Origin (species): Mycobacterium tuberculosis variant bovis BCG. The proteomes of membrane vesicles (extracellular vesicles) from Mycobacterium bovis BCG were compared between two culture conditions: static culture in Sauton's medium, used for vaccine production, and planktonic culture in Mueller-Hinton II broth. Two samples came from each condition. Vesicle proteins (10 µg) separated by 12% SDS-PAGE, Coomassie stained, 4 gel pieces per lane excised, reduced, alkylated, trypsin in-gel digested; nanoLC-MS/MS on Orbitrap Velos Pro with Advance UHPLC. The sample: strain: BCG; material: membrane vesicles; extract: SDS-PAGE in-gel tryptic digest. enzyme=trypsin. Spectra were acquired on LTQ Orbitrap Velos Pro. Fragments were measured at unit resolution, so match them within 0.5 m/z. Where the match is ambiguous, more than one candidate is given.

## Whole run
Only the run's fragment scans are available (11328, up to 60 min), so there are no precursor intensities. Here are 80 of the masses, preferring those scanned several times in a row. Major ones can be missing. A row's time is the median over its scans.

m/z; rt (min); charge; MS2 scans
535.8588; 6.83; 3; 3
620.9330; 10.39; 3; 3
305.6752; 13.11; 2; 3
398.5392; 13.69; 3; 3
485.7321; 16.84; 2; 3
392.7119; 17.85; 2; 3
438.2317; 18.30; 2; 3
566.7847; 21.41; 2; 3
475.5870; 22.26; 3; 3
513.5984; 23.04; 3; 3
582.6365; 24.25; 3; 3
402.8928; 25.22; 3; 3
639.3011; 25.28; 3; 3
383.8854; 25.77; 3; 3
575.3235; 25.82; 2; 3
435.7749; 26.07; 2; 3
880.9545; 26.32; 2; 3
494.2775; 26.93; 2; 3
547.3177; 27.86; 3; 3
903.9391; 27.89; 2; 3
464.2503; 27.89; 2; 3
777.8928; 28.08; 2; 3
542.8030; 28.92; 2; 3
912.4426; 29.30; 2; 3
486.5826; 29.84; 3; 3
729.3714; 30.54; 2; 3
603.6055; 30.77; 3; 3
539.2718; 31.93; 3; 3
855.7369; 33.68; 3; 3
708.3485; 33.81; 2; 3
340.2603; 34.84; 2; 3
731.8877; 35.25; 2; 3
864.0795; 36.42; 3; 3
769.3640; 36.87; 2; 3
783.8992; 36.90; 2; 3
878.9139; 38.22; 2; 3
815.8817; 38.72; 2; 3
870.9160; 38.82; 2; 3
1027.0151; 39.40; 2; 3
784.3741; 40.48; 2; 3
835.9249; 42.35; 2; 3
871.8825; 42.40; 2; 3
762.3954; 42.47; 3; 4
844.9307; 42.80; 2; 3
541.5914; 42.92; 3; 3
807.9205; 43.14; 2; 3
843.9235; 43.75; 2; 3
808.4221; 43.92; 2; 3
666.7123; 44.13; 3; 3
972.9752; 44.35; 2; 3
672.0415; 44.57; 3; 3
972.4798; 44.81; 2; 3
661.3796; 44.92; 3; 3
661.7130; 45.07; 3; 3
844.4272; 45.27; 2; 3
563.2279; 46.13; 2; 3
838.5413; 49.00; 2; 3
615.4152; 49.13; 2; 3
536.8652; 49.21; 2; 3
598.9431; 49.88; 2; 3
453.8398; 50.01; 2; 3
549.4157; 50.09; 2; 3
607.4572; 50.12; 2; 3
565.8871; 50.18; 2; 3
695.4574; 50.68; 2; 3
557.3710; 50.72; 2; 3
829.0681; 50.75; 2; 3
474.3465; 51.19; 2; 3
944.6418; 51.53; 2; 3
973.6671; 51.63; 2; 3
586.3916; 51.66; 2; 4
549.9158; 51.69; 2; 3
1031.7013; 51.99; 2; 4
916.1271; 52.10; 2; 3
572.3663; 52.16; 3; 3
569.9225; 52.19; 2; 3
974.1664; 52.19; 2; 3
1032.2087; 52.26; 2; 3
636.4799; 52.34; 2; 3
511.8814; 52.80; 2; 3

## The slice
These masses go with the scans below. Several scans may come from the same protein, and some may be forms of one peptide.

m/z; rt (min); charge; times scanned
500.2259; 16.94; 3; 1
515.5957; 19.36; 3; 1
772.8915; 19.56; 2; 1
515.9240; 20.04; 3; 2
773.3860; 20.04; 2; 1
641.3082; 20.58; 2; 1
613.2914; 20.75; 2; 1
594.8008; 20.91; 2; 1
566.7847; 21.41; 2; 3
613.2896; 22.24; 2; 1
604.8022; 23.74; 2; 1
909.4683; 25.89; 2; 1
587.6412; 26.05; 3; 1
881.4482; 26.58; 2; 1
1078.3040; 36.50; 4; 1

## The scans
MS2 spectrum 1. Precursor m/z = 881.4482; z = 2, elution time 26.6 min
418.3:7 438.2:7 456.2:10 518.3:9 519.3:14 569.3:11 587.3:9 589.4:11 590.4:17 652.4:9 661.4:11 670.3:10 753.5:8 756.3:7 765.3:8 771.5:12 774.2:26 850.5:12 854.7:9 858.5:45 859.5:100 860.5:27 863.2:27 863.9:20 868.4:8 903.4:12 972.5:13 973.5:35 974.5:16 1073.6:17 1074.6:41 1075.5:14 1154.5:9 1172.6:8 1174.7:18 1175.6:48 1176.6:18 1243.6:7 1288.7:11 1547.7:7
Peak assignments: 418.3 y4; 456.2 b5-H2O; 519.3 y5; 569.3 b6-H2O; 587.3 b6; 590.4 y6; 661.4 y7; 670.3 b7-H2O; 765.3 y16-H2O²⁺; 771.5 b8-H2O; 859.5 y9; 860.5 y9 13C; 903.4 b9; 972.5 a10; 973.5 y10; 974.5 y10 13C; 1073.6 a11; 1074.6 y11; 1075.5 y11 13C; 1154.5 b12-H2O; 1172.6 b12; 1175.6 y12; 1176.6 y12 13C; 1243.6 b13; 1288.7 y13; 1547.7 y16
Proposed peptide: TLSGDLTTNPTAATGN[+0.9840]VK
Est. probability: 95%
Lower-ranked matches: none close

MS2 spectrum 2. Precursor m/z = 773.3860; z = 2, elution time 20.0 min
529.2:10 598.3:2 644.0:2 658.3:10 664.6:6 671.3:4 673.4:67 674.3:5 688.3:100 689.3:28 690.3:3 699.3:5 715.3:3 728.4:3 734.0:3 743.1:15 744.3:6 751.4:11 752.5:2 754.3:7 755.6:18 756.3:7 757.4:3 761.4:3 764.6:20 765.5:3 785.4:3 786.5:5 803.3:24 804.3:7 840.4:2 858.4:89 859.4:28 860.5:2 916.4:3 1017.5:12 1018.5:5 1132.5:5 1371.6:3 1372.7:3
Peak assignments: 529.2 b5; 671.3 y6-NH3; 673.4 y12²⁺; 688.3 y6; 689.3 y6 13C; 715.3 a7; 764.6 prec-H2O²⁺; 785.4 y7-H2O; 803.3 y7; 804.3 y7 13C; 840.4 b8-H2O; 858.4 b8; 859.4 b8 13C; 916.4 y8; 1017.5 y9; 1018.5 y9 13C; 1132.5 y10; 1371.6 b13; 1372.7 b13 13C
Proposed peptide: AEGRDTIN[+0.9840]GQNTIR
Est. probability: 99%
Lower-ranked matches: none close

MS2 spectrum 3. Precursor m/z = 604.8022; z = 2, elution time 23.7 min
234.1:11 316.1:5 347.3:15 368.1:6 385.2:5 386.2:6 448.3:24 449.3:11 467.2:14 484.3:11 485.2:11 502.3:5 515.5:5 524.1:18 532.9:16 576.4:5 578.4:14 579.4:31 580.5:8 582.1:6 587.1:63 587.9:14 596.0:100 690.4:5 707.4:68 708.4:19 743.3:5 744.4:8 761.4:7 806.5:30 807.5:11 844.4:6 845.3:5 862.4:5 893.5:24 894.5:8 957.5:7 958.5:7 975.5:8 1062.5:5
Peak assignments: 234.1 y2; 316.1 b4; 347.3 y3; 385.2 b5-H2O; 386.2 b5-NH3; 448.3 y4; 484.3 b6-H2O; 485.2 b6-NH3; 502.3 b6; 524.1 y10-H2O²⁺; 532.9 y10²⁺; 576.4 y11²⁺; 579.4 y5; 580.5 y5 13C; 596.0 prec-H2O²⁺; 690.4 y6-NH3; 707.4 y6; 708.4 y6 13C; 743.3 b8-H2O; 744.4 b8-NH3; 761.4 b8; 806.5 y7; 807.5 y7 13C; 844.4 b9-H2O; 862.4 b9; 893.5 y8; 894.5 y8 13C; 957.5 b10-H2O; 975.5 b10; 1062.5 b11
Proposed peptide: GSGNSVQMTLSK
Est. probability: 99%
Lower-ranked matches: none close

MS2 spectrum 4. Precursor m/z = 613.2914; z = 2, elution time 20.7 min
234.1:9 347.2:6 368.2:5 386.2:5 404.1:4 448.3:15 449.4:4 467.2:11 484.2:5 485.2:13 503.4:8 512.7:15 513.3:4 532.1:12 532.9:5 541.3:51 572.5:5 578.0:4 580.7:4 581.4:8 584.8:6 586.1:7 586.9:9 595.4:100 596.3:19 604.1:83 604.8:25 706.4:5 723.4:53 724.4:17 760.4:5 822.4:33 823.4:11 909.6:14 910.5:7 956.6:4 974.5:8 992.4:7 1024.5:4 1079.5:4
Relative to scan 3, the neutral mass is about 16.98 Da heavier. The peaks in common include scan 3's y2, y3 and y4. Shifted by that mass, divided by the ion's charge: that scan's b10 to 992.4, b11 to 1079.5, y10²⁺ to 541.3, y11²⁺ to 584.8.
Peak assignments: 234.1 y2; 347.2 y3; 386.2 b5-H2O; 404.1 b5; 448.3 y4; 449.4 y4 13C; 485.2 b6-H2O; 512.7 y9²⁺; 541.3 y10²⁺; 584.8 y11²⁺; 595.4 y5; 596.3 y5 13C; 604.1 prec-H2O²⁺; 706.4 y6-NH3; 723.4 y6; 724.4 y6 13C; 760.4 b8-H2O; 822.4 y7; 823.4 y7 13C; 909.6 y8; 910.5 y8 13C; 974.5 b10-H2O; 992.4 b10; 1024.5 y9; 1079.5 b11
Proposed peptide: GSGN[+0.9840]SVQM[+15.9949]TLSK
Est. probability: 95%
Lower-ranked matches: none close

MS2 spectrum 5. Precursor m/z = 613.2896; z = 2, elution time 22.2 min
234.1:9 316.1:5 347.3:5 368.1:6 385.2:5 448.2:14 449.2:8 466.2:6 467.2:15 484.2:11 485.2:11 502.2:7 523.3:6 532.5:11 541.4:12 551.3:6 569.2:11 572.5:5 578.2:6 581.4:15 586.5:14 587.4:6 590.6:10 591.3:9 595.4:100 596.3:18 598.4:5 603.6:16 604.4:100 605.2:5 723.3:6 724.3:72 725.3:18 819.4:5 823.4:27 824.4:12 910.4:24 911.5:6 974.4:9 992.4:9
Same precursor as scan 4. A modification may sit on another residue here, which would move the fragments between the two sites. Shared peaks include scan 4's b10, y2, y3, y4, y5 and y10²⁺.
Peak assignments: 234.1 y2; 316.1 b4; 347.3 y3; 385.2 b5-H2O; 448.2 y4; 484.2 b6-H2O; 502.2 b6; 541.4 y10²⁺; 578.2 y5-NH3; 595.4 y5; 596.3 y5 13C; 604.4 prec-H2O²⁺; 724.3 y6; 725.3 y6 13C; 823.4 y7; 824.4 y7 13C; 910.4 y8; 911.5 y8 13C; 974.4 b10-H2O; 992.4 b10
Proposed peptide: GSGNSVQ[+0.9840]M[+15.9949]TLSK
Est. probability: 95%
Lower-ranked matches: none close

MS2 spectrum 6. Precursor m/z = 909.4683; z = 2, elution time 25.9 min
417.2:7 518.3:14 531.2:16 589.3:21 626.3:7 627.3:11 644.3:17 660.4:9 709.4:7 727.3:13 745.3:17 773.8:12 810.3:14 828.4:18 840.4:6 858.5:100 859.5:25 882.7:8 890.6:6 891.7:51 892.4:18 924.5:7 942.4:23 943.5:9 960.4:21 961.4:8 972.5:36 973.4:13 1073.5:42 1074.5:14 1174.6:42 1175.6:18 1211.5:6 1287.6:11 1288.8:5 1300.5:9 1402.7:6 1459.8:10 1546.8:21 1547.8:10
Peak assignments: 417.2 y4; 518.3 y5; 531.2 b5; 589.3 y6; 626.3 b6-H2O; 627.3 b6-NH3; 644.3 b6; 660.4 y7; 727.3 b7-H2O; 745.3 b7; 773.8 y16²⁺; 828.4 b8-H2O; 840.4 y9-H2O; 858.5 y9; 859.5 y9 13C; 942.4 b9-H2O; 960.4 b9; 961.4 b9 13C; 972.5 y10; 973.4 y10 13C; 1073.5 y11; 1074.5 y11 13C; 1174.6 y12; 1175.6 y12 13C; 1211.5 b12-H2O; 1287.6 y13; 1288.8 y13 13C; 1300.5 b13; 1402.7 y14; 1459.8 y15; 1546.8 y16; 1547.8 y16 13C
Proposed peptide: [+57.0215]-TLSGDLTTNPTAATGNVK
Est. probability: 55%
Lower-ranked matches: none close

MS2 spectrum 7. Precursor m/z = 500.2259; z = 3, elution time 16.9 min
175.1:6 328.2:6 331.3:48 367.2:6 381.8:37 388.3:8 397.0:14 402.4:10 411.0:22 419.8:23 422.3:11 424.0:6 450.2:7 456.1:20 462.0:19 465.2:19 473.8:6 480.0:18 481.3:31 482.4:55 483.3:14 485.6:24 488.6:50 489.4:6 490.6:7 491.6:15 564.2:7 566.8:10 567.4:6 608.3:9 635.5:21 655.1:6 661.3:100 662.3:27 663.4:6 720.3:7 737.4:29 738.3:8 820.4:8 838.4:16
Peak assignments: 328.2 y3; 331.3 y6²⁺; 367.2 b3; 381.8 y7²⁺; 419.8 b7²⁺; 424.0 y11³⁺; 456.1 b12³⁺ or y12-H2O³⁺; 462.0 y12³⁺; 465.2 y4; 564.2 y5; 566.8 y10²⁺; 608.3 b5; 635.5 y11²⁺; 655.1 b11²⁺; 661.3 y6; 662.3 y6 13C; 720.3 b6-NH3; 737.4 b6; 738.3 b6 13C; 820.4 b7-H2O; 838.4 b7
Proposed peptide: DNHIQETPVHHGD
Est. probability: 99%
Lower-ranked matches: none close

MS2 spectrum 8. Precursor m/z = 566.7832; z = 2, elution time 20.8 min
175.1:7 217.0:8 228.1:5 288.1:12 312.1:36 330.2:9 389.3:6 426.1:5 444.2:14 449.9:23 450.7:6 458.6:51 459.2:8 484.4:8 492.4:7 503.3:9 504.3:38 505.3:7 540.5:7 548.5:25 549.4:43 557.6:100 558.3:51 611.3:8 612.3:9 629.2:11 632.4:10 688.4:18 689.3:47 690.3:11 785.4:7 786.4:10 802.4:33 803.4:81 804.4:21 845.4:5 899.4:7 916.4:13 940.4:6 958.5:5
Compared with scan 2, the neutral mass is about 413.21 Da lighter. The peaks in common include that scan's y7 and y8. Moved by the same mass: that scan's b13 to 958.5 (b9 here).
Peak assignments: 175.1 y1; 217.0 b2; 288.1 y2; 312.1 b3-H2O; 330.2 b3; 389.3 y3; 426.1 b4-H2O; 444.2 b4; 449.9 y8-H2O²⁺; 458.6 y8²⁺; 504.3 y4; 505.3 y4 13C; 557.6 prec-H2O²⁺; 611.3 b6-H2O; 612.3 b6-NH3; 629.2 b6; 632.4 y5; 689.3 y6; 690.3 y6 13C; 785.4 y7-H2O; 786.4 y7-NH3; 803.4 y7; 804.4 y7 13C; 845.4 b8; 899.4 y8-NH3; 916.4 y8; 940.4 b9-H2O; 958.5 b9
Proposed peptide: DTINGQN[+0.9840]TIR
Est. probability: 95%
Lower-ranked matches: none close

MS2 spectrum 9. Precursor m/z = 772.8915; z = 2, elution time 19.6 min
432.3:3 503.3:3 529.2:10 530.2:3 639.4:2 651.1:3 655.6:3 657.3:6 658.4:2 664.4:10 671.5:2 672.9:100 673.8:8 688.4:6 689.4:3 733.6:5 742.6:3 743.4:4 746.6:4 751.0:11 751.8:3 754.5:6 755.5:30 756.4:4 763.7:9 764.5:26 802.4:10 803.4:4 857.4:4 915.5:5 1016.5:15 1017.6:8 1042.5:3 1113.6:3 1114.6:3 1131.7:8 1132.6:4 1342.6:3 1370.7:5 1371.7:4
Peak assignments: 503.3 y4; 529.2 b5; 530.2 b5 13C; 672.9 y12²⁺; 688.4 y6; 689.4 y6 13C; 743.4 b7; 763.7 prec-H2O²⁺; 802.4 y7; 803.4 y7 13C; 857.4 b8; 915.5 y8; 1016.5 y9; 1017.6 y9 13C; 1042.5 b10; 1113.6 y10-H2O; 1131.7 y10; 1132.6 y10 13C; 1342.6 a13; 1370.7 b13; 1371.7 b13 13C
Proposed peptide: AEGRDTINGQNTIR
Est. probability: 99%
Lower-ranked matches: none close

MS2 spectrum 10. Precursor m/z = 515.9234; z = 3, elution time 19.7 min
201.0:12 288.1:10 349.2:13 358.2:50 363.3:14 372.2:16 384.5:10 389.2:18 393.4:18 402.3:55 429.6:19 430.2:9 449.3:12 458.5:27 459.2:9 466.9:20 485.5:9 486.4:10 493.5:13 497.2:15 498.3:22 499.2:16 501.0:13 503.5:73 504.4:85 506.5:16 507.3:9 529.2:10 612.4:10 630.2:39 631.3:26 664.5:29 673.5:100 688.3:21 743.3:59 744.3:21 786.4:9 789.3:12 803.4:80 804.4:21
The same neutral mass as scan 2, at another charge and at about the same time. Recurring here: that scan's b5, y6, y7 and y12²⁺.
Peak assignments: 201.0 b2; 288.1 y2; 363.3 b7-H2O²⁺; 372.2 b7²⁺ or y3-NH3; 389.2 y3; 402.3 y7²⁺; 429.6 b8²⁺; 449.3 b9-H2O²⁺ or y12³⁺; 459.2 y8²⁺; 529.2 b5; 630.2 b6 or b12²⁺; 631.3 y5; 673.5 y12²⁺; 688.3 y6; 743.3 b7; 744.3 b7 13C; 786.4 y7-NH3; 803.4 y7; 804.4 y7 13C
Proposed peptide: AEGRDTIN[+0.9840]GQNTIR
Est. probability: 98%
Lower-ranked matches: none close

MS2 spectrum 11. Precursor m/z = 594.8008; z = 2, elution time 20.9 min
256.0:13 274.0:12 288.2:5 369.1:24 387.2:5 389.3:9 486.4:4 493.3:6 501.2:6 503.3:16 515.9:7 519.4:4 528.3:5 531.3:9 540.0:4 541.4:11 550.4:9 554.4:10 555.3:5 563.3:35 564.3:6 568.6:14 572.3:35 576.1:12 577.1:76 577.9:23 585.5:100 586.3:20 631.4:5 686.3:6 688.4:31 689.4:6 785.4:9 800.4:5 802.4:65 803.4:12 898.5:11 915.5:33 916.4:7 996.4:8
Relative to scan 8, the neutral mass is about 56.04 Da heavier. The peaks in common include scan 8's y2 and y3. Shifted by that mass: scan 8's y5 to 688.4 (y6 here).
Peak assignments: 256.0 b2-H2O; 274.0 b2; 288.2 y2; 369.1 b3-H2O; 387.2 b3; 389.3 y3; 501.2 b4; 503.3 y4; 585.5 prec-H2O²⁺; 631.4 y5; 686.3 b6; 688.4 y6; 689.4 y6 13C; 785.4 y7-NH3; 800.4 b7; 802.4 y7; 803.4 y7 13C; 898.5 y8-NH3; 915.5 y8; 916.4 y8 13C
Proposed peptide: [+57.0215]-DTINGQNTIR
Est. probability: 60%
Lower-ranked matches: D[+57.0215]TINGQNTIR (confidence 15%)

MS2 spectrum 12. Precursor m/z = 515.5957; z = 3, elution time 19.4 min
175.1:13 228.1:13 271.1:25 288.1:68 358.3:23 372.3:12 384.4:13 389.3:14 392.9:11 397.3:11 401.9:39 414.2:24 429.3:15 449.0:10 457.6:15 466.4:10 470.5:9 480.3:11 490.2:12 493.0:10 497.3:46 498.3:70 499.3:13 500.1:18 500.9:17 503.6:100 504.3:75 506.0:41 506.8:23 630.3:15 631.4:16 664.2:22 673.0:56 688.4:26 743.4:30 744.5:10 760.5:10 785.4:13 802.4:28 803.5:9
The same neutral mass as scan 9, at another charge and at about the same time. The peaks in common include scan 9's b7, y6, y7 and y12²⁺.
Peak assignments: 175.1 y1; 288.1 y2; 372.3 b7²⁺ or y3-NH3; 389.3 y3; 397.3 b4-NH3; 401.9 y7²⁺; 414.2 b4; 429.3 b8²⁺; 449.0 b9-H2O²⁺ or y12³⁺; 630.3 b6; 631.4 y5; 673.0 y12²⁺; 688.4 y6; 743.4 b7; 744.5 b7 13C; 785.4 y7-NH3; 802.4 y7; 803.5 y7 13C
Proposed peptide: AEGRDTINGQNTIR
Est. probability: 99%
Lower-ranked matches: none close

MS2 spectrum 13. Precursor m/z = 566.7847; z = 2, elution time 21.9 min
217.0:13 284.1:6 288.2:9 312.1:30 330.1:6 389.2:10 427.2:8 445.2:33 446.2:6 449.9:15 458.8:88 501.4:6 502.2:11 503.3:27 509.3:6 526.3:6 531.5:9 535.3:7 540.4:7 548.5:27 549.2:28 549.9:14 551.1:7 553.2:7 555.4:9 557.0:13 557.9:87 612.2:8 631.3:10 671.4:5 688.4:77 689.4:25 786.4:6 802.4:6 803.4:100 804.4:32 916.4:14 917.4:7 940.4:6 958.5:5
Same precursor as scan 8. A modification may sit on another residue here, which would move the fragments between the two sites. Recurring here: scan 8's b2, b3, b9, y2, y3, y7, y8 and y8²⁺.
Peak assignments: 217.0 b2; 288.2 y2; 312.1 b3-H2O; 330.1 b3; 389.2 y3; 427.2 b4-H2O; 445.2 b4; 446.2 b4 13C; 449.9 y8-H2O²⁺; 458.8 y8²⁺; 502.2 b5; 503.3 y4; 509.3 y9²⁺; 557.9 prec-H2O²⁺; 612.2 b6-H2O; 631.3 y5; 671.4 y6-NH3; 688.4 y6; 689.4 y6 13C; 786.4 y7-NH3; 803.4 y7; 804.4 y7 13C; 916.4 y8; 917.4 y8 13C; 940.4 b9-H2O; 958.5 b9
Proposed peptide: DTIN[+0.9840]GQNTIR
Est. probability: 99%
Lower-ranked matches: none close

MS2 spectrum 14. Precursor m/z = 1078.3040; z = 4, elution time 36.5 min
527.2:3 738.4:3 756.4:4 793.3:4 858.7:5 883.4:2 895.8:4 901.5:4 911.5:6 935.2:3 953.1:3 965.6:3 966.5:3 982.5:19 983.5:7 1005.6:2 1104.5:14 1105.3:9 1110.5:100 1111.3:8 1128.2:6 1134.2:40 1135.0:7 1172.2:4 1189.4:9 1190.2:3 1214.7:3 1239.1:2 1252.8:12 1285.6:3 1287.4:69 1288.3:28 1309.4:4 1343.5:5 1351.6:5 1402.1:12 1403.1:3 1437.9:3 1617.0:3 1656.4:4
Peak assignments: 793.3 y21³⁺; 858.7 y23³⁺; 883.4 a9; 911.5 b9; 982.5 b10; 983.5 b10 13C; 1104.5 y30-H2O³⁺ or y30-NH3³⁺; 1110.5 y30³⁺; 1134.2 y31³⁺; 1189.4 y21²⁺; 1252.8 y34³⁺; 1287.4 y23²⁺; 1402.1 y25²⁺
Proposed peptide: VSAQAVNQIAPPFNATQPVPATVWIQETGDHQLAQAQLDR
Est. probability: 90%
Lower-ranked matches: none close

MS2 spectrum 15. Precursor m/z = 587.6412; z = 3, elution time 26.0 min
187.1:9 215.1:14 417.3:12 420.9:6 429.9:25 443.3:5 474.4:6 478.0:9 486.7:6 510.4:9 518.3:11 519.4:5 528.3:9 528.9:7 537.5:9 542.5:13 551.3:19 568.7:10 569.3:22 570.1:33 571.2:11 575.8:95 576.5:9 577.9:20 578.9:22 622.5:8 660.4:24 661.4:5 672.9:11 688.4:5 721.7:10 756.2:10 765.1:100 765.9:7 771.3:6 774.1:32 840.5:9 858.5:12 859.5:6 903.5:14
Peak assignments: 187.1 a2; 215.1 b2; 417.3 y4; 420.9 y9-H2O²⁺; 429.9 y9²⁺; 443.3 b9-H2O²⁺; 474.4 b5; 478.0 y10-H2O²⁺; 486.7 y10²⁺; 518.3 y5; 519.4 y5 13C; 528.3 y11-H2O²⁺; 537.5 y11²⁺; 542.5 b11-H2O²⁺; 551.3 b11²⁺; 569.3 b6-H2O; 577.9 b12-H2O²⁺; 622.5 b13²⁺; 660.4 y7; 661.4 y7 13C; 672.9 b14²⁺; 688.4 b7; 765.1 y16-H2O²⁺; 774.1 y16²⁺; 840.5 y9-H2O; 858.5 y9; 859.5 y9 13C; 903.5 b9
Proposed peptide: TLSGDLTTNPTAATGNVK
Est. probability: 90%
Lower-ranked matches: none close

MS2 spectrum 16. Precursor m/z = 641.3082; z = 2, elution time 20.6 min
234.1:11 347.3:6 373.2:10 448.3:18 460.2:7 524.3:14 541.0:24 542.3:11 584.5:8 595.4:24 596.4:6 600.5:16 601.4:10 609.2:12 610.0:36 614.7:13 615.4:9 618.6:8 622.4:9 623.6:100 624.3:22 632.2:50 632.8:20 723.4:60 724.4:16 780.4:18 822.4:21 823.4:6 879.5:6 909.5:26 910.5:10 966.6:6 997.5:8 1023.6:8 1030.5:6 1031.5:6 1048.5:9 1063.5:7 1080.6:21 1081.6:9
Against scan 4, the neutral mass is about 56.03 Da heavier. Recurring here: scan 4's y3, y4, y5, y6, y7, y8, y10²⁺ and y11²⁺. Moved by the same mass: scan 4's b5 to 460.2, b10 to 1048.5, y9 to 1080.6 (y10 here).
Peak assignments: 234.1 y2; 347.3 y3; 373.2 b4; 448.3 y4; 460.2 b5; 541.0 y10²⁺; 584.5 y11²⁺; 595.4 y5; 596.4 y5 13C; 632.2 prec-H2O²⁺; 723.4 y6; 724.4 y6 13C; 822.4 y7; 823.4 y7 13C; 909.5 y8; 910.5 y8 13C; 1023.6 y9; 1030.5 b10-H2O; 1048.5 b10; 1063.5 y10-NH3; 1080.6 y10; 1081.6 y10 13C
Proposed peptide: [+57.0215]-GSGNSVQM[+15.9949]TLSK
Est. probability: 80%
Lower-ranked matches: none close

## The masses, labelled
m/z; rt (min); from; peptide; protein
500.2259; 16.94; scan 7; DNHIQETPVHHGD; lpqN
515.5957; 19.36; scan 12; AEGRDTINGQNTIR; lprG
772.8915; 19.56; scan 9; AEGRDTINGQNTIR; lprG
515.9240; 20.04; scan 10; AEGRDTIN[+0.9840]GQNTIR; lprG
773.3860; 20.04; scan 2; AEGRDTIN[+0.9840]GQNTIR; lprG
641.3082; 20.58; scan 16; [+57.0215]-GSGNSVQM[+15.9949]TLSK (uncertain); lprG, if the peptide is right
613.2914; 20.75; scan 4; GSGN[+0.9840]SVQM[+15.9949]TLSK; lprG
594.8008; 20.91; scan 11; [+57.0215]-DTINGQNTIR (uncertain); lprG, if the peptide is right
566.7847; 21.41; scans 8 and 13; DTIN[+0.9840]GQNTIR; lprG
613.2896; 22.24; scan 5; GSGNSVQ[+0.9840]M[+15.9949]TLSK; lprG
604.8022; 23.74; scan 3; GSGNSVQMTLSK; lprG
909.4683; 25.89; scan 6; [+57.0215]-TLSGDLTTNPTAATGNVK (uncertain); lprG, if the peptide is right
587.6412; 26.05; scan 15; TLSGDLTTNPTAATGNVK; lprG
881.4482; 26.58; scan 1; TLSGDLTTNPTAATGN[+0.9840]VK; lprG
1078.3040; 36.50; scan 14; VSAQAVNQIAPPFNATQPVPATVWIQETGDHQLAQAQLDR; lprG

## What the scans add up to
- Scans 1, 2, 3, 4, 5, 8, 9, 10, 12, 13, 14 and 15: 5 peptides of Lipoarabinomannan carrier protein LprG (lprG, P9WK45). These scans cover residues 75-92, 154-167 and 172-223 of its 236 residues. Scans 6, 11 and 16 may belong here too.